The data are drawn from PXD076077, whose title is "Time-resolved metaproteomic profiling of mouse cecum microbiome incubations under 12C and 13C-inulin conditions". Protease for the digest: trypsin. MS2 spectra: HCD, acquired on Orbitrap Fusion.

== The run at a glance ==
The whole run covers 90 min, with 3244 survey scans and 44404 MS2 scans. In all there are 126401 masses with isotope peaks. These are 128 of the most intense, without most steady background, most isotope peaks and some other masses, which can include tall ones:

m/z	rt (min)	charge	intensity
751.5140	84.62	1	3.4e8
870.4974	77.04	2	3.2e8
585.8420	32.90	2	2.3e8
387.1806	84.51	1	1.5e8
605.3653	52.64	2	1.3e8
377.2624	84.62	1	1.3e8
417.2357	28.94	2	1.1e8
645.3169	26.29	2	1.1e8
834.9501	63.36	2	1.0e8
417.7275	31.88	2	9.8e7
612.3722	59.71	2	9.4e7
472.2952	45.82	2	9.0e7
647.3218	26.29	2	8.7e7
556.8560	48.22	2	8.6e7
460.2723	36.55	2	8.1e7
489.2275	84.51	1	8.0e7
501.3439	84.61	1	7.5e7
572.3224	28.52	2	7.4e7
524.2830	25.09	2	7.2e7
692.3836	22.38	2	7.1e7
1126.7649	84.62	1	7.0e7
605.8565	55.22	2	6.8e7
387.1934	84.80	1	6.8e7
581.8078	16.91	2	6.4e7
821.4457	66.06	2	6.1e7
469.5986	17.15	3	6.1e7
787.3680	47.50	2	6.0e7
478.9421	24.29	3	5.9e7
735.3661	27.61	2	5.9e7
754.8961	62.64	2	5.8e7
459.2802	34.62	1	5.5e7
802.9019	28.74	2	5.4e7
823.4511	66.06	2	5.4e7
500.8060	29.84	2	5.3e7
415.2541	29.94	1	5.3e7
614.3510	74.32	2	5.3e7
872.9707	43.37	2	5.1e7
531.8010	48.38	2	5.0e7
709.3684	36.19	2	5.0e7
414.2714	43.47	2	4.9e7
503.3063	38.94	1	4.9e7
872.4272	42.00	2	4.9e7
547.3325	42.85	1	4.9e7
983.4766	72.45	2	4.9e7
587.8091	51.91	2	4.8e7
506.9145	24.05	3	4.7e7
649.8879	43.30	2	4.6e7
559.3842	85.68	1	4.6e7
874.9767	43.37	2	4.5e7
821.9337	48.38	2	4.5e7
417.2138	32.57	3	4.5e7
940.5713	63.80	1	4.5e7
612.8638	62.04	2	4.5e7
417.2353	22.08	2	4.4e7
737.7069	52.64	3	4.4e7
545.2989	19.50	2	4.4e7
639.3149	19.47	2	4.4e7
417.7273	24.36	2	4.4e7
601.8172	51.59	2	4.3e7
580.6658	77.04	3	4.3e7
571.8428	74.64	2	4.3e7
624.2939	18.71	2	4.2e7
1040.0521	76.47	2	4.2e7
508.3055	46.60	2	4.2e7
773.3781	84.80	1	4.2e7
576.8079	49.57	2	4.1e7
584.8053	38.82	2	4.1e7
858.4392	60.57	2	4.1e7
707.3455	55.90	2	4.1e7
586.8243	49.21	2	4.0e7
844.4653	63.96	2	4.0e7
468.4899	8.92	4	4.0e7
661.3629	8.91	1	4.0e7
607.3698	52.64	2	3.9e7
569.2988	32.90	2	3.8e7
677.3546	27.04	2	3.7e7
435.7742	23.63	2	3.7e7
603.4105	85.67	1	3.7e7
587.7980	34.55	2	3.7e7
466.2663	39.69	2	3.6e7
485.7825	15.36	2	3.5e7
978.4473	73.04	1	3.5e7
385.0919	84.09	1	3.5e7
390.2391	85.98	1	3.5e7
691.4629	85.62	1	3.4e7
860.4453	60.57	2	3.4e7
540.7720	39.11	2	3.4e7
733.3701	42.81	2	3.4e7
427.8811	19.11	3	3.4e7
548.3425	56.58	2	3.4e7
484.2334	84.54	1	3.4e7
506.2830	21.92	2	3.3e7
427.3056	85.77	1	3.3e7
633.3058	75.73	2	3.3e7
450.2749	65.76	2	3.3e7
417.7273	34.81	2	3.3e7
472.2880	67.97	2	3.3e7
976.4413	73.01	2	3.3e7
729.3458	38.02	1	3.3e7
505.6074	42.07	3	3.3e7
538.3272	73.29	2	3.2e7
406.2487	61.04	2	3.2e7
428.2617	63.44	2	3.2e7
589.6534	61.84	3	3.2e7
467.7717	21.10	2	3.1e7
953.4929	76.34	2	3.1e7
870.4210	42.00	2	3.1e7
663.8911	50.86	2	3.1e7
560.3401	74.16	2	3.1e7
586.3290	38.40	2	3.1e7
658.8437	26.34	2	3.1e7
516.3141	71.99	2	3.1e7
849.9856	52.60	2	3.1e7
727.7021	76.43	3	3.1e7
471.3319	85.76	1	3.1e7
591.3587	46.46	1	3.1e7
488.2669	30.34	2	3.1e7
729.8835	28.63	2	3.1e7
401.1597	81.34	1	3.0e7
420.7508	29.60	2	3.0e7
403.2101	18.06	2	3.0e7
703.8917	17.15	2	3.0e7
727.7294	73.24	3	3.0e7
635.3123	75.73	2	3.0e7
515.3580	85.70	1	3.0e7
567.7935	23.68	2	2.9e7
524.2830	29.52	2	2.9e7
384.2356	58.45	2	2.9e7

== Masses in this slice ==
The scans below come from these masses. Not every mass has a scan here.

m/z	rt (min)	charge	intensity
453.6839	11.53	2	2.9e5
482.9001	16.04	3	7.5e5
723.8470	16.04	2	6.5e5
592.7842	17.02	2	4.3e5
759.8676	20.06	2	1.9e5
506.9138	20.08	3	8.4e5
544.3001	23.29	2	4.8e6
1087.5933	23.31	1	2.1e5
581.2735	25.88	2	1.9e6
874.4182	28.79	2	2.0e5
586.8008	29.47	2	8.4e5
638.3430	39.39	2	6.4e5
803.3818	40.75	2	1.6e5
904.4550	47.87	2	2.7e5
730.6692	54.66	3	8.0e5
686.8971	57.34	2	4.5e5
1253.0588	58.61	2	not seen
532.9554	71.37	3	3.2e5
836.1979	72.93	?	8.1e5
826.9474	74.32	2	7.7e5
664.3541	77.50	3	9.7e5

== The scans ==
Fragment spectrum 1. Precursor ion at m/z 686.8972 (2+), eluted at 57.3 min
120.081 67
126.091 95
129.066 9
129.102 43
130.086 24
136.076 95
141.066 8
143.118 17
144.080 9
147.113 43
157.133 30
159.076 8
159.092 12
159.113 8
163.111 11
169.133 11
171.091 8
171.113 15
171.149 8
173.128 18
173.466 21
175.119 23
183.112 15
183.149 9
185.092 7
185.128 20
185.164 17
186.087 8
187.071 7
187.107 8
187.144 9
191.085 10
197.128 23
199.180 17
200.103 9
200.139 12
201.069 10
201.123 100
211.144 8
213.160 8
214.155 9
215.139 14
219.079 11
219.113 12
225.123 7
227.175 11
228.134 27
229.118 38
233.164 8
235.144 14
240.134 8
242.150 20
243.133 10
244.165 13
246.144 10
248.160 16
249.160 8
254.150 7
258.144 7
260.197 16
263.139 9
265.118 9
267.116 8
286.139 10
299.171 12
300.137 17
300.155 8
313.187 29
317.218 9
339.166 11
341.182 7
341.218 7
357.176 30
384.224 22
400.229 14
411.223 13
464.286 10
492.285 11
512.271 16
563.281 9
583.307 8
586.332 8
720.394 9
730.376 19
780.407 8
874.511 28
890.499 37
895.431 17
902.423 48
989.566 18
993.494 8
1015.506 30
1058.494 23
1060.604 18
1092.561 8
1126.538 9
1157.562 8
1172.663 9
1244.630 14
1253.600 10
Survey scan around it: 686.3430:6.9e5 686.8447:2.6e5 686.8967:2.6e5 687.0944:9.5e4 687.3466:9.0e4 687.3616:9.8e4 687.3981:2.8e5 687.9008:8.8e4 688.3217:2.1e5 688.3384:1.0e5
Marked peaks:
  147.113 y1 +K
  260.197 y2 +I
  492.285 y4 +TM
  720.394 y6 +EV
  890.499 y8 +GL
  989.566 y9 +V
  1060.604 y10 +A
  185.128 b2 +AL
  313.187 b3 +Q
  384.224 b4 +A
  129.102 y1-H2O
  130.086 y1-NH3
  157.133 a2
Rank 1: ALQAVGLEVTMIK, firm

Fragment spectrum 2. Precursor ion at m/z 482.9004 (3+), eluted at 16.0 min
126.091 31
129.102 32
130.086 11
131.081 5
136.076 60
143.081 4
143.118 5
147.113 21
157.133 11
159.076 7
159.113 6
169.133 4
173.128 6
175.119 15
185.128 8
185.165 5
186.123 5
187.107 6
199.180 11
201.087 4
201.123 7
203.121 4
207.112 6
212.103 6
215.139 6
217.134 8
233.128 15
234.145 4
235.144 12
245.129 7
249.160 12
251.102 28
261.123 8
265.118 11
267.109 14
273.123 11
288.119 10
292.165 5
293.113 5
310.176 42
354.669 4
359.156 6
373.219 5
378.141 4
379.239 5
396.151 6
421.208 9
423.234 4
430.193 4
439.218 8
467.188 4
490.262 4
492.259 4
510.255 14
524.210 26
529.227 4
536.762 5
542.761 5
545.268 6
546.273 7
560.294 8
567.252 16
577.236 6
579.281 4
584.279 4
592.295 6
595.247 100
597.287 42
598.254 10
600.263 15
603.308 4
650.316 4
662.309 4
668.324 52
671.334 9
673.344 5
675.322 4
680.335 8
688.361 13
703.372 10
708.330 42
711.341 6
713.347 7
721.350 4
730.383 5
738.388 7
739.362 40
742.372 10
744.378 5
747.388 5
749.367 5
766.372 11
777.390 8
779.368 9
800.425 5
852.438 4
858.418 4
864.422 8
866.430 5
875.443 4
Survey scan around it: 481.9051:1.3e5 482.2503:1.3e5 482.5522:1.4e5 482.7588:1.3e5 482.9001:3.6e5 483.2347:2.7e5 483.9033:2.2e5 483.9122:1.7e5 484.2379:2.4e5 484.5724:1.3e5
Marked peaks:
  147.113 y1 +K
  310.176 y2 +Y
  439.218 y3 +E
  510.255 y4 +A
  597.287 y5 +S
  668.324 y6 +A
  739.362 y7 +A
  852.438 y8 +L
  267.109 b2 +HE
  396.151 b3 +E
  467.188 b4 +A
  524.210 b5 +G
  595.247 b6 +A
  708.330 b7 +L
  354.669 b7^2+
  779.368 b8 +A
  129.102 y1-H2O
  130.086 y1-NH3
  292.165 y2-H2O
  421.208 y3-H2O
  579.281 y5-H2O
  650.316 y6-H2O
  721.350 y7-H2O
  378.141 b3-H2O
  577.236 b6-H2O
  567.252 a6
  680.335 a7
  131.081 int(AS-CO)
  143.081 int(AA)
  157.133 int(AL-CO)
  159.076 int(AS)
  185.128 int(AL)
  201.087 int(EA)
  265.118 int(EY-CO)
  288.119 int(SAE)
  293.113 int(EY)
  359.156 int(ASAE)
  136.076 imm Y
Rank 1: HEEAGALAASAEYK, firm

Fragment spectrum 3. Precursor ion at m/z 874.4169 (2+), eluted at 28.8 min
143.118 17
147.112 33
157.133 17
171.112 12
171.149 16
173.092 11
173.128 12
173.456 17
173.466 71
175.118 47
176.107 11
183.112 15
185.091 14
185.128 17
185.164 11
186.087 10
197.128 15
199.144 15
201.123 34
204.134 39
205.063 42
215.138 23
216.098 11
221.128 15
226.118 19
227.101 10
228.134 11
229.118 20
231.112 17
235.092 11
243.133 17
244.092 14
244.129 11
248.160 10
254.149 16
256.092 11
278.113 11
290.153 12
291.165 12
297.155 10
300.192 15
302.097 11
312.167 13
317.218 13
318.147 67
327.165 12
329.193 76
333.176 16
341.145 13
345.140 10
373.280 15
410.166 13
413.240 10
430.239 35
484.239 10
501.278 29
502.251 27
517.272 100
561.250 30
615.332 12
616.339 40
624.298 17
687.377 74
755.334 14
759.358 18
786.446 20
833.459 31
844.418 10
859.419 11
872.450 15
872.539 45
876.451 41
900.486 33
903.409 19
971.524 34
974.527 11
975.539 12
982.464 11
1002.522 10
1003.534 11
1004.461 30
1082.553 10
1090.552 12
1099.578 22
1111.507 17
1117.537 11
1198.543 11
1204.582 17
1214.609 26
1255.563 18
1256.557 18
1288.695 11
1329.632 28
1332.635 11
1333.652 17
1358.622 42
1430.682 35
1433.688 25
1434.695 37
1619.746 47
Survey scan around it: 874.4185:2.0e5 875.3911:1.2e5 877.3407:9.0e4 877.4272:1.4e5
Marked peaks:
  175.118 y1 +R
  329.193 y3 +PG
  430.239 y4 +T
  517.272 y5 +S
  616.339 y6 +V
  687.377 y7 +A
  786.446 y8 +V
  900.486 y9 +N
  971.524 y10 +A
  1099.578 y11 +Q
  1214.609 y12 +D
  1329.632 y13 +D
  1430.682 y14 +T
  205.063 b2 +M(ox)G
  318.147 b3 +L
  312.167 y3-NH3
  1082.553 y11-NH3
  254.149 b3-CH4SO
  290.153 a3
Rank 1: M(ox)GLTDDQANVAVSTPGR, firm

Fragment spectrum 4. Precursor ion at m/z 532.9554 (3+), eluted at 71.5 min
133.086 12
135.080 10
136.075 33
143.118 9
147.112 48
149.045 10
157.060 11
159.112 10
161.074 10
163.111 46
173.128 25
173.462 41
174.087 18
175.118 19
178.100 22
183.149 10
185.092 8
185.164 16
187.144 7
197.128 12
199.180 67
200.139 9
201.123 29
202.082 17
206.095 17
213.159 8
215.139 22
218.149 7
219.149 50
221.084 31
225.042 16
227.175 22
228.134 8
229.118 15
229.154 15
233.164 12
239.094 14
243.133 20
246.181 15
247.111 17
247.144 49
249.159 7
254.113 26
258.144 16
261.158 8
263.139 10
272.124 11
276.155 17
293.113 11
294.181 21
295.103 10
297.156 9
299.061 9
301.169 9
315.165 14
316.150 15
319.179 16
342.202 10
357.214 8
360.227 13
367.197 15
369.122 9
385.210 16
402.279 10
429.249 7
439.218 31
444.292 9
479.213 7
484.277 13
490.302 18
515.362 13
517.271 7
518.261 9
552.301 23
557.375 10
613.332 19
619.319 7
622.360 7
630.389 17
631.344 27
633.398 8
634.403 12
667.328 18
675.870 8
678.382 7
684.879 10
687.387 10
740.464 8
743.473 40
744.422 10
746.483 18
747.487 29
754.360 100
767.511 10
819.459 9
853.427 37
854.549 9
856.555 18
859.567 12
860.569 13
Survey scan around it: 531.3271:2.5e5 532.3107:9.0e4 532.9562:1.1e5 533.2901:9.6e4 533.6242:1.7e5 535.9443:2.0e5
Marked peaks: nothing assigned
Rank 1: no confident match

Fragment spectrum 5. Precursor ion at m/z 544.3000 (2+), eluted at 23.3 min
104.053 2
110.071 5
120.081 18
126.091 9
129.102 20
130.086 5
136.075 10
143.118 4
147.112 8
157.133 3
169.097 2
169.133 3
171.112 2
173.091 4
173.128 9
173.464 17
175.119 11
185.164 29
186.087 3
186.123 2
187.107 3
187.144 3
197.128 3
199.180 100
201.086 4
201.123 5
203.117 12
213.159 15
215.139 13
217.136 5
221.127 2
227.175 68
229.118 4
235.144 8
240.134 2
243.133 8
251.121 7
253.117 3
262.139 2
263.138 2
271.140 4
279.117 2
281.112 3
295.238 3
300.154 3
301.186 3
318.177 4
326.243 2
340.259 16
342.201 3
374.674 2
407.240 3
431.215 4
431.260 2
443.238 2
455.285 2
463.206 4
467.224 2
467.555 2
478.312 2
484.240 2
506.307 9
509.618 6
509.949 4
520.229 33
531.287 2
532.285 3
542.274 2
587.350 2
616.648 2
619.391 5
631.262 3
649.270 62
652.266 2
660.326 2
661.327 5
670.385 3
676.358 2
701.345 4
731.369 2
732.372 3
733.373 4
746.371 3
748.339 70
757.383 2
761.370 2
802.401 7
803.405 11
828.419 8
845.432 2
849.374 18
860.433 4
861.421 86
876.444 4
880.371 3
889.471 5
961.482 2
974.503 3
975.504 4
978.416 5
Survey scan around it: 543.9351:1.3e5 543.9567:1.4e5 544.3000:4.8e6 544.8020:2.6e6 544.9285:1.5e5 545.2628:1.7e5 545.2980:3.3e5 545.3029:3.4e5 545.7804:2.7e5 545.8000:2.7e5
Marked peaks:
  175.119 y1 +R
  463.206 y3 +C(cam)Q
  520.229 y4 +G
  649.270 y5 +E
  748.339 y6 +V
  374.674 y6^2+
  861.421 y7 +I
  431.215 y7^2+
  974.503 y8 +I
  227.175 b2 +LI
  340.259 b3 +I
  631.262 y5-H2O
  199.180 a2
  185.164 int(IV-CO)
  201.123 int(VE-CO)
  213.159 int(IV)
  229.118 int(VE)
  326.243 int(IIV)
  342.201 int(IVE)
  455.285 int(IIVE)
  975.504 y8 isotope
Rank 1: LIIVEGC(cam)QR, good

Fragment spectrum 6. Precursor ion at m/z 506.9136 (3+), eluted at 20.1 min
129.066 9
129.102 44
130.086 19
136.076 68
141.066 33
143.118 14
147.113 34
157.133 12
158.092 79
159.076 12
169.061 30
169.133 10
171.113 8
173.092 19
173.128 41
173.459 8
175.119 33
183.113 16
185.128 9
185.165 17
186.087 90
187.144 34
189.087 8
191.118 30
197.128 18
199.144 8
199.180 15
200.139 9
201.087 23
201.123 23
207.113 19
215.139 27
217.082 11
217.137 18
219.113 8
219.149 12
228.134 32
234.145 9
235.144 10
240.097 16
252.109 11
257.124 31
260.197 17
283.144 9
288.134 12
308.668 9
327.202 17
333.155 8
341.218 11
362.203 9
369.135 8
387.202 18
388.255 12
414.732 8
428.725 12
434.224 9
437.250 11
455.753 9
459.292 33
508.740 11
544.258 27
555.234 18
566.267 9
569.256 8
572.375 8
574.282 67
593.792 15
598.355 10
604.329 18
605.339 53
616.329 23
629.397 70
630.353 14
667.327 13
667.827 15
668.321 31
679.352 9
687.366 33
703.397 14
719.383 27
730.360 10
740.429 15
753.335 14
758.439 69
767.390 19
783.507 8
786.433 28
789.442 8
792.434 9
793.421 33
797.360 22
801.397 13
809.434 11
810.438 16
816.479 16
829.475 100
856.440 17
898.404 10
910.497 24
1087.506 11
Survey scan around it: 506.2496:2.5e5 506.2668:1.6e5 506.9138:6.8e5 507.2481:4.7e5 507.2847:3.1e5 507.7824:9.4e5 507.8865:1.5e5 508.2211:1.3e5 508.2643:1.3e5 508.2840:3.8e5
Marked peaks:
  175.119 y1 +R
  437.250 y3 +YV
  605.339 y5 +PA
  719.383 y6 +N
  856.440 y7 +H
  428.725 y7^2+
  508.740 y8^2+ +C(cam)
  1087.506 y9 +A
  544.258 y9^2+
  593.792 y10^2+ +V
  667.327 y11^2+ +F
  186.087 b2 +AN
  333.155 b3 +F
  169.061 b2-NH3
  158.092 a2
  369.135 int(AC(cam)H)
  136.076 imm Y
  667.827 y11^2+ isotope
Rank 1: ANFVAC(cam)HNPAYVR, firm

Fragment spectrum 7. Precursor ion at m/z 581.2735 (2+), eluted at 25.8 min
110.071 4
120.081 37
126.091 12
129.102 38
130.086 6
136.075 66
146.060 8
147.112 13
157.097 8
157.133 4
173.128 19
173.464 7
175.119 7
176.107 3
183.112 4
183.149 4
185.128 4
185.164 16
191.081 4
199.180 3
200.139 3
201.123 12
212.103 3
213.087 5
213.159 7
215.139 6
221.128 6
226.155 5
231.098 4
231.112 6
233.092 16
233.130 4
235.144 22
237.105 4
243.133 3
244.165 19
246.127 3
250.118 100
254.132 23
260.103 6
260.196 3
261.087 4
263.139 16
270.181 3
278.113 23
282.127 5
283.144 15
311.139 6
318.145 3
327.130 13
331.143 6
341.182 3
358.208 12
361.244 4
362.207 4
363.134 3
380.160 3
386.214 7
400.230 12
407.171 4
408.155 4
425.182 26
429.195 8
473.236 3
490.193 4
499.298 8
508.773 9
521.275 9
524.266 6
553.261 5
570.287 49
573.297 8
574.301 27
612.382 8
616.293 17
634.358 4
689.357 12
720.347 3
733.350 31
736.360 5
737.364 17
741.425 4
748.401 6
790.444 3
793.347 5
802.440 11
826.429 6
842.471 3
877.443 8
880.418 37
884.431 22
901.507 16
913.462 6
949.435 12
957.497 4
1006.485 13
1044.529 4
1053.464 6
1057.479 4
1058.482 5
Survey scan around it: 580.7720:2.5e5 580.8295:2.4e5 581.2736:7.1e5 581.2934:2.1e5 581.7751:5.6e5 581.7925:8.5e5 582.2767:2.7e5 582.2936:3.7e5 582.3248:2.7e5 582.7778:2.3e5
Marked peaks: nothing assigned
Rank 1: not identified

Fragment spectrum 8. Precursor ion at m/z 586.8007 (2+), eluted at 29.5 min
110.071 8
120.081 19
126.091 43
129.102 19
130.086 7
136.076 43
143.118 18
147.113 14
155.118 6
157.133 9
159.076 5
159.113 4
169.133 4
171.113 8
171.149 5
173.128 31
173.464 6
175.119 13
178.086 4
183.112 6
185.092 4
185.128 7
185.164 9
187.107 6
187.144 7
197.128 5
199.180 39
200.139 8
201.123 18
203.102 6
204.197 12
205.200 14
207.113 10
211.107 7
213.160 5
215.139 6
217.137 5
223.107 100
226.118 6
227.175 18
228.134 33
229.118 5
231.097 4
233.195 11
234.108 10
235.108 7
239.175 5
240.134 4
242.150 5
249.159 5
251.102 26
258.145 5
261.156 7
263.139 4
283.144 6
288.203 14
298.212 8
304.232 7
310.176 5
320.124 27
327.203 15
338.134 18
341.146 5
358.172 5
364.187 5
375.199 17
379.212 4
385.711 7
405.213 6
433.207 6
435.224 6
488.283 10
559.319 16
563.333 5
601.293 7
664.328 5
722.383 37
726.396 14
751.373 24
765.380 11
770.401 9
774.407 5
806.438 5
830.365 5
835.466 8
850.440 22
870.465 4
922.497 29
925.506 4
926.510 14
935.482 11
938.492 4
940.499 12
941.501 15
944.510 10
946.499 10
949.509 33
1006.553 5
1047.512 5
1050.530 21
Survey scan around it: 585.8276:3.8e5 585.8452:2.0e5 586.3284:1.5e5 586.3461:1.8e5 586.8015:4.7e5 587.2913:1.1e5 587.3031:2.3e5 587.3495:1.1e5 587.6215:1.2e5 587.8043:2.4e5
Marked peaks:
  147.113 y1 +K
  261.156 y2 +N
  375.199 y3 +N
  488.283 y4 +I
  559.319 y5 +A
  722.383 y6 +Y
  835.466 y7 +I
  922.497 y8 +S
  251.102 b2 +SY
  338.134 b3 +S
  129.102 y1-H2O
  130.086 y1-NH3
  358.172 y3-NH3
  320.124 b3-H2O
  433.207 b4-H2O
  223.107 a2
  364.187 int(YSI)
  435.224 int(SIYA)
  136.076 imm Y
Rank 1: SYSIYAINNK, firm

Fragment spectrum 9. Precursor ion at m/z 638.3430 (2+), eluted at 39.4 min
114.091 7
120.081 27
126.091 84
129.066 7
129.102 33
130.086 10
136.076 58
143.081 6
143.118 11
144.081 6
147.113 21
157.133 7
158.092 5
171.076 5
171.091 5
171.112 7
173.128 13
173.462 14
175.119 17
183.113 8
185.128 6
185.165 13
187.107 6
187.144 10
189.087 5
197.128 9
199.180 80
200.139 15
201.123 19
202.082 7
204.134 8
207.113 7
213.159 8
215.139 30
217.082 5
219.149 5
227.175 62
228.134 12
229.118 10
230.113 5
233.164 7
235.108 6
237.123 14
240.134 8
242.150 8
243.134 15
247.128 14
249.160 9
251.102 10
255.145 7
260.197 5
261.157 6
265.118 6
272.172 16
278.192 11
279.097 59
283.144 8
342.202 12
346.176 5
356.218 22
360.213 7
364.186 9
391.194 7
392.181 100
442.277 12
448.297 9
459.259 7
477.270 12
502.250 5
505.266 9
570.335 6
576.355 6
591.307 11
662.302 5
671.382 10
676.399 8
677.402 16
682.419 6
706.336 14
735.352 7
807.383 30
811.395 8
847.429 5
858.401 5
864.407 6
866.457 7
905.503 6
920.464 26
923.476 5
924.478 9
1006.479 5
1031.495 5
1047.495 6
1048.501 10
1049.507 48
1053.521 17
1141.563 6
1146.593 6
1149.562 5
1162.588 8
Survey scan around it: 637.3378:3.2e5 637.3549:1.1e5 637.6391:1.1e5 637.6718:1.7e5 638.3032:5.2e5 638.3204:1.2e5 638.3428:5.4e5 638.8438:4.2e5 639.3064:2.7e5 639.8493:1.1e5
Marked peaks:
  175.119 y1 +R
  391.194 y3 +SE
  591.307 y5 +TV
  706.336 y6 +D
  807.383 y7 +T
  920.464 y8 +L
  1049.507 y9 +E
  1162.588 y10 +L
  227.175 b2 +IL
  356.218 b3 +E
  158.092 y1-NH3
  1031.495 y9-H2O
  199.180 a2
Rank 1: ILELTDTVSER, firm

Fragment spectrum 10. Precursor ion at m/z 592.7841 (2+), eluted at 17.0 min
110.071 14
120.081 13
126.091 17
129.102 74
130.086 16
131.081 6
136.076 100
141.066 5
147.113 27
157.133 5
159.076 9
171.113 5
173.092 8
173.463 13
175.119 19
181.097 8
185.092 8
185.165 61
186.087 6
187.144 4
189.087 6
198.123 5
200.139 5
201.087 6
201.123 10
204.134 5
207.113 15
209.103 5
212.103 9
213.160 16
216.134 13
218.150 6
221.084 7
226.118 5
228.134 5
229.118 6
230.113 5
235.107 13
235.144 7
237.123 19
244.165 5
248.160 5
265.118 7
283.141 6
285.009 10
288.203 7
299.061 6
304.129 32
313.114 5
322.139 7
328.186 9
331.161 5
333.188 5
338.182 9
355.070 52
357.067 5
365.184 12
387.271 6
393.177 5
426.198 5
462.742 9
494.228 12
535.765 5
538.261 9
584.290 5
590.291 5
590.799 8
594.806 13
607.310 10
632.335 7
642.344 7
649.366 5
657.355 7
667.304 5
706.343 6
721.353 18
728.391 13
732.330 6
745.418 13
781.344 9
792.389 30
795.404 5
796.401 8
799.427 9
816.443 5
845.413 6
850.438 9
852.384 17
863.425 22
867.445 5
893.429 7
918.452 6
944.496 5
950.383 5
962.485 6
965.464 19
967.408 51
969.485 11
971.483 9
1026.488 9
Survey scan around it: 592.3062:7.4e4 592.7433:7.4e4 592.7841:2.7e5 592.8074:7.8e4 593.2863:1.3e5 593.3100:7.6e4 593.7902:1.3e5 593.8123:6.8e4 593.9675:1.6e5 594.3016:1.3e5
Marked peaks:
  147.113 y1 +K
  218.150 y2 +A
  365.184 y3 +M(ox)
  494.228 y4 +E
  607.310 y5 +L
  721.353 y6 +N
  792.389 y7 +A
  863.425 y8 +A
  1026.488 y9 +Y
  159.076 b2 +GT
  322.139 b3 +Y
  393.177 b4 +A
  967.408 b9
  129.102 y1-H2O
  130.086 y1-NH3
  200.139 y2-H2O
  201.123 y2-NH3
  590.291 y5-NH3
  657.355 y6-CH4SO
  728.391 y7-CH4SO
  799.427 y8-CH4SO
  845.413 y8-H2O
  962.485 y9-CH4SO
  141.066 b2-H2O
  304.129 b3-H2O
  950.383 b9-NH3
  131.081 a2
  136.076 imm Y
Rank 1: GTYAANLEM(ox)AK, firm

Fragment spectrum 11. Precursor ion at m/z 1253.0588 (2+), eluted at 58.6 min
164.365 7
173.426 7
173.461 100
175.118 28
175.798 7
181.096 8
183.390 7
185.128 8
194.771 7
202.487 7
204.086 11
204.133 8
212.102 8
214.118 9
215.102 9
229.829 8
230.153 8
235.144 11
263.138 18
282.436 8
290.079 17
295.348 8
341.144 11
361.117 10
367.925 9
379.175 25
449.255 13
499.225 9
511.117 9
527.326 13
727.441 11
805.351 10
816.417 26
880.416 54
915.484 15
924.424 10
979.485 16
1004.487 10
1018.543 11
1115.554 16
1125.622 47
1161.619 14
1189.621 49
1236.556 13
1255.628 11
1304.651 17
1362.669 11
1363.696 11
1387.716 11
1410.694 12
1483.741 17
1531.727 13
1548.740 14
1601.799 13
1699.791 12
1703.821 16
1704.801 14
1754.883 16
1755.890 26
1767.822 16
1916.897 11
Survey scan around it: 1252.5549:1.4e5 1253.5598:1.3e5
Marked peaks: nothing assigned
Rank 1: not identified

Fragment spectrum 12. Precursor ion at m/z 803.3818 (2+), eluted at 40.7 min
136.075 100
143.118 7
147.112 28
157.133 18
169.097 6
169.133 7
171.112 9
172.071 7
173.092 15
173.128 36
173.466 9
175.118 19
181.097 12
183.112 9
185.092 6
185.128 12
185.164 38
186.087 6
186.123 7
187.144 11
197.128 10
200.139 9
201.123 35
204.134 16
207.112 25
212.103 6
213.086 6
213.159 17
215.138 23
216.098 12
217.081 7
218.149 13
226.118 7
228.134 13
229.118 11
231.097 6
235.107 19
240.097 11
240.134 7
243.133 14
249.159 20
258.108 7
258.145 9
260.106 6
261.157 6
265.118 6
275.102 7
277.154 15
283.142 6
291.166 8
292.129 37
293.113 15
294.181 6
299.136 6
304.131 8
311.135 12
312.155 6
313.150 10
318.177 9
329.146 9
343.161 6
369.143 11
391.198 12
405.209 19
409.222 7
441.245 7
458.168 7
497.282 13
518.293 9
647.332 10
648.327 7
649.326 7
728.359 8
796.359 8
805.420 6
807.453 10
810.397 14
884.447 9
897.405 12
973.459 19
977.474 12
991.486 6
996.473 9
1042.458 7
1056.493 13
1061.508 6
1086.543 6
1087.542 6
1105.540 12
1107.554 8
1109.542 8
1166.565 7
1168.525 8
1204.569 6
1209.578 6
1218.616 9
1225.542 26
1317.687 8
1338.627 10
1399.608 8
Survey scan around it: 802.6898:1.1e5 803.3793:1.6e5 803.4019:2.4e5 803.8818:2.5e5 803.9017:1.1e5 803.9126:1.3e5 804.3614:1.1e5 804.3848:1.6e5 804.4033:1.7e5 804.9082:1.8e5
Marked peaks:
  147.112 y1 +K
  204.134 y2 +G
  318.177 y3 +N
  405.209 y4 +S
  518.293 y5 +I
  647.332 y6 +E
  810.397 y7 +Y
  973.459 y8 +Y
  1086.543 y9 +L
  235.107 b2 +YA
  796.359 b7
  186.123 y2-H2O
  207.112 a2
  391.198 int(NLY)
  136.075 imm Y
  1087.542 y9 isotope
Rank 1: YANGNLYYEISNGK, firm

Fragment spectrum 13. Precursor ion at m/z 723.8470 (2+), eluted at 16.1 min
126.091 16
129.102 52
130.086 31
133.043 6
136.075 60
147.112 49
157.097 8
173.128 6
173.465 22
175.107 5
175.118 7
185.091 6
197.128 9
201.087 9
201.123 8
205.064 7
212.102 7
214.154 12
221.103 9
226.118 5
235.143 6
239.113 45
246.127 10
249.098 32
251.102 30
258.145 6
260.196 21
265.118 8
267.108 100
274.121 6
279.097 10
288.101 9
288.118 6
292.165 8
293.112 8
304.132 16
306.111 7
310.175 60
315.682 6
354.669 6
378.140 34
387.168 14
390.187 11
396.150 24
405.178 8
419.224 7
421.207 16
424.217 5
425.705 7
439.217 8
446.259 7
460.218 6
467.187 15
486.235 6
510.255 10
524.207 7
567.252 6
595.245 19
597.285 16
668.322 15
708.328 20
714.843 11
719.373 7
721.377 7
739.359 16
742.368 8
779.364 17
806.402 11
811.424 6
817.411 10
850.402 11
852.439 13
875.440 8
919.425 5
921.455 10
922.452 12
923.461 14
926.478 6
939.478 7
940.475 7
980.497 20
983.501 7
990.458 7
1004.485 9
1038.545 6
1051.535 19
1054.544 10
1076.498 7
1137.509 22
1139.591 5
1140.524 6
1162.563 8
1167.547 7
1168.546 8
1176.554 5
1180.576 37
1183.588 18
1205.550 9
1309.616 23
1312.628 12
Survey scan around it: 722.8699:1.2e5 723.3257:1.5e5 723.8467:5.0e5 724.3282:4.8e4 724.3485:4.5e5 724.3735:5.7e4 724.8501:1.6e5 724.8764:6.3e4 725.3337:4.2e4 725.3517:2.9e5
The same neutral mass as scan 2, at another charge and at about the same time. The peaks in common include scan 2's y1, y2, y3, y4, y5, y6, y7 and y8.
Marked peaks:
  147.112 y1 +K
  310.175 y2 +Y
  439.217 y3 +E
  510.255 y4 +A
  597.285 y5 +S
  668.322 y6 +A
  739.359 y7 +A
  852.439 y8 +L
  980.497 y10 +GA
  1051.535 y11 +A
  1180.576 y12 +E
  1309.616 y13 +E
  267.108 b2 +HE
  396.150 b3 +E
  467.187 b4 +A
  524.207 b5 +G
  595.245 b6 +A
  708.328 b7 +L
  354.669 b7^2+
  779.364 b8 +A
  390.187 b8^2+
  850.402 b9 +A
  425.705 b9^2+
  1137.509 b12 +SAE
  129.102 y1-H2O
  130.086 y1-NH3
  292.165 y2-H2O
  421.207 y3-H2O
  1162.563 y12-H2O
  249.098 b2-H2O
  378.140 b3-H2O
  919.425 b10-H2O
  460.218 b10-H2O^2+
  990.458 b11-H2O
  239.113 a2
  567.252 a6
  714.843 precursor-H2O^2+
  201.087 int(EA)
  265.118 int(EY-CO)
  288.118 int(SAE)
  293.112 int(EY)
  136.075 imm Y
Rank 1: HEEAGALAASAEYK, firm

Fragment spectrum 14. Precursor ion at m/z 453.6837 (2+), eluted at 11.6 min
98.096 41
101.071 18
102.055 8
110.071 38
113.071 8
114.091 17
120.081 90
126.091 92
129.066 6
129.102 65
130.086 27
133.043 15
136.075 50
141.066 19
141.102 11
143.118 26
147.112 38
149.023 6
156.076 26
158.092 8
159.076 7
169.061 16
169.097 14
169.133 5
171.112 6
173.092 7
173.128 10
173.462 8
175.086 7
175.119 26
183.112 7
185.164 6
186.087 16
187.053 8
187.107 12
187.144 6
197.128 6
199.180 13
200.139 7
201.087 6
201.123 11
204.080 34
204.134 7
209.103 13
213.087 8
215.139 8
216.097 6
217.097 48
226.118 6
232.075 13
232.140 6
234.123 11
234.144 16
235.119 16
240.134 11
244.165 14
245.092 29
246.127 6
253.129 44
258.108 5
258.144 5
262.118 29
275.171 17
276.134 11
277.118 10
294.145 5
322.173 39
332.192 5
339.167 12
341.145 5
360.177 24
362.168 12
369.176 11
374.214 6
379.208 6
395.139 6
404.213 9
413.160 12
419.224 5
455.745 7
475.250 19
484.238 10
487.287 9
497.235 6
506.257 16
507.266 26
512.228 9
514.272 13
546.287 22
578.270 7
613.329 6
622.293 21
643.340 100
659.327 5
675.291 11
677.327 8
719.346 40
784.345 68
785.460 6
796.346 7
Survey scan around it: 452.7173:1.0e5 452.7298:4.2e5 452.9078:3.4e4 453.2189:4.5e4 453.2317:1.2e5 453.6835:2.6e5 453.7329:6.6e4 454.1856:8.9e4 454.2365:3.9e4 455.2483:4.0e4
Marked peaks:
  156.076 y1 +H
  253.129 y2 +P
  413.160 y3 +C(cam)
  512.228 y4 +V
  675.291 y5 +Y
  232.075 b2 +C(cam)A
  395.139 b3 +Y
  235.119 y2-H2O
  133.043 a1
  204.080 a2
  110.071 imm H
  136.075 imm Y
Rank 1: C(cam)AYVC(cam)PH, tentative

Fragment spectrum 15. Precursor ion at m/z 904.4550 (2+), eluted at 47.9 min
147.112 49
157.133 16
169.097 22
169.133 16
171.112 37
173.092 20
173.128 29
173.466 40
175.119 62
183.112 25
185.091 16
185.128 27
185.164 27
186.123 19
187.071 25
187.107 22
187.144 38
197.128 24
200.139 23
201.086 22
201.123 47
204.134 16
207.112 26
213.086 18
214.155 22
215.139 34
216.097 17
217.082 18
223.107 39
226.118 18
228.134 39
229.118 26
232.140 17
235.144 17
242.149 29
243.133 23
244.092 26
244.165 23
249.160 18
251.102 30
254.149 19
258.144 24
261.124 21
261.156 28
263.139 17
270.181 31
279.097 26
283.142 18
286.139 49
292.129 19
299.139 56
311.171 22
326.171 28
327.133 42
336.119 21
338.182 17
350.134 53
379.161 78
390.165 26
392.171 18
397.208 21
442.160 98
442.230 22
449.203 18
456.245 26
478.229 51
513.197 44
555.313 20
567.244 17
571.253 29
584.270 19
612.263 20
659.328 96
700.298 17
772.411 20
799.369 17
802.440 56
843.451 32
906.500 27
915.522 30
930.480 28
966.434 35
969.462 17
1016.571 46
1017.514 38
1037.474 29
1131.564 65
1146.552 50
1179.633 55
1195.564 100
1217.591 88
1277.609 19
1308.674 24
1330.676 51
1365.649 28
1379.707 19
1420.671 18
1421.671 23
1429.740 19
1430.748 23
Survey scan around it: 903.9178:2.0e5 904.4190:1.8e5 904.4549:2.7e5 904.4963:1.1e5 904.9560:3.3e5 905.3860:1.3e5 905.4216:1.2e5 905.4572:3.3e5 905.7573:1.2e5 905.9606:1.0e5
Marked peaks:
  175.119 y1 +R
  232.140 y2 +G
  392.171 y3 +C(cam)
  659.328 y6 +PAV
  772.411 y7 +L
  843.451 y8 +A
  930.480 y9 +S
  1017.514 y10 +S
  1146.552 y11 +E
  1217.591 y12 +A
  1330.676 y13 +I
  1429.740 y14 +V
  251.102 b2 +SY
  379.161 b3 +Q
  478.229 b4 +V
  1131.564 b11-H2O
  223.107 a2
  1430.748 y14 isotope
Rank 1: SYQVIAESSALPAVC(cam)GR, firm

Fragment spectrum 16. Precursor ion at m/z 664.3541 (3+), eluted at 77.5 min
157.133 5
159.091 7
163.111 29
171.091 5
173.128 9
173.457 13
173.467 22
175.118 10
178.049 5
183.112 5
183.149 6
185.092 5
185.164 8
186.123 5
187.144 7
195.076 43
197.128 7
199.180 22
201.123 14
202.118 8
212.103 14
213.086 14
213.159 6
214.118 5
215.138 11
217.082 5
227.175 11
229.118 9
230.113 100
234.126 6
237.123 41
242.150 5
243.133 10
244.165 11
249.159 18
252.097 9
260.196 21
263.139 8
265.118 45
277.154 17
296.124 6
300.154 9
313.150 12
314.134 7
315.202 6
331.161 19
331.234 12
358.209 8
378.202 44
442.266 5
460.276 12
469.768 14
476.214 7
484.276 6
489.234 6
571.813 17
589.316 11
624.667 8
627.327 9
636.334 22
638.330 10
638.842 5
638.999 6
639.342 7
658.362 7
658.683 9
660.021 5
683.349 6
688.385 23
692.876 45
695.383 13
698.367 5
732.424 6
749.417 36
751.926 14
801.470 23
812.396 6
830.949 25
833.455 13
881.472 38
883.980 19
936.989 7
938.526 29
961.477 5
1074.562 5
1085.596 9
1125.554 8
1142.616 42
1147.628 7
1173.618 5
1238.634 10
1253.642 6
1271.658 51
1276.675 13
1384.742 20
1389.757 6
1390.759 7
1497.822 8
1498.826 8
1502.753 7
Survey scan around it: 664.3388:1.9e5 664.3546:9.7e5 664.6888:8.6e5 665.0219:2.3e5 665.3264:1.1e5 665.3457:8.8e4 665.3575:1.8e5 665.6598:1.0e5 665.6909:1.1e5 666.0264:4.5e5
Marked peaks:
  260.196 y2 +LK
  331.234 y3 +A
  460.276 y4 +E
  589.316 y5 +E
  688.385 y6 +V
  801.470 y7 +L
  938.526 y8 +H
  469.768 y8^2+
  1085.596 y9 +F
  1142.616 y10 +G
  571.813 y10^2+
  1271.658 y11 +E
  636.334 y11^2+
  1384.742 y12 +I
  692.876 y12^2+
  1497.822 y13 +L
  749.417 y13^2+
  830.949 y14^2+ +Y
  881.472 y15^2+ +T
  230.113 b2 +TQ
  331.161 b3 +T
  442.266 y4-H2O
  1253.642 y11-H2O
  627.327 y11-H2O^2+
  936.989 y16-NH3^2+
  212.103 b2-H2O
  213.086 b2-NH3
  313.150 b3-H2O
  314.134 b3-NH3
  476.214 b4-H2O
  202.118 a2
  658.683 precursor-NH3^3+
  185.164 int(LV-CO)
  199.180 int(LI-CO)
  201.123 int(VE-CO)
  213.159 int(LV)
  215.138 int(IE-CO)
  227.175 int(LI)
  229.118 int(VE)
  237.123 int(TY-CO)
  243.133 int(IE)
  249.159 int(YL-CO)
  265.118 int(TY)
  277.154 int(YL)
  300.154 int(IEG)
  378.202 int(TYL)
  1498.826 y13 isotope
Rank 1: TQTYLIEGFHLVEEALK, firm

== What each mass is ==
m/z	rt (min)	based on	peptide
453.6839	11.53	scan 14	C(cam)AYVC(cam)PH (uncertain)
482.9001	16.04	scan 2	HEEAGALAASAEYK
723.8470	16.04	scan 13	HEEAGALAASAEYK
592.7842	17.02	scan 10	GTYAANLEM(ox)AK
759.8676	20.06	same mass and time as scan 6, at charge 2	ANFVAC(cam)HNPAYVR
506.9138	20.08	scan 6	ANFVAC(cam)HNPAYVR
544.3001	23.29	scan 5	LIIVEGC(cam)QR
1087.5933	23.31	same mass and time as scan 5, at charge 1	LIIVEGC(cam)QR
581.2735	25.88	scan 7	unknown
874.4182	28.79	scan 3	M(ox)GLTDDQANVAVSTPGR
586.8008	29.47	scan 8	SYSIYAINNK
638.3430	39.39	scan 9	ILELTDTVSER
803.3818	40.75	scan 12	YANGNLYYEISNGK
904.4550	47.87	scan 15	SYQVIAESSALPAVC(cam)GR
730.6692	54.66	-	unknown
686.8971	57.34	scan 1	ALQAVGLEVTMIK
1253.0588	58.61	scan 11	unknown
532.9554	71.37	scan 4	unknown
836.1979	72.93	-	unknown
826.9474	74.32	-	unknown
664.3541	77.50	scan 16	TQTYLIEGFHLVEEALK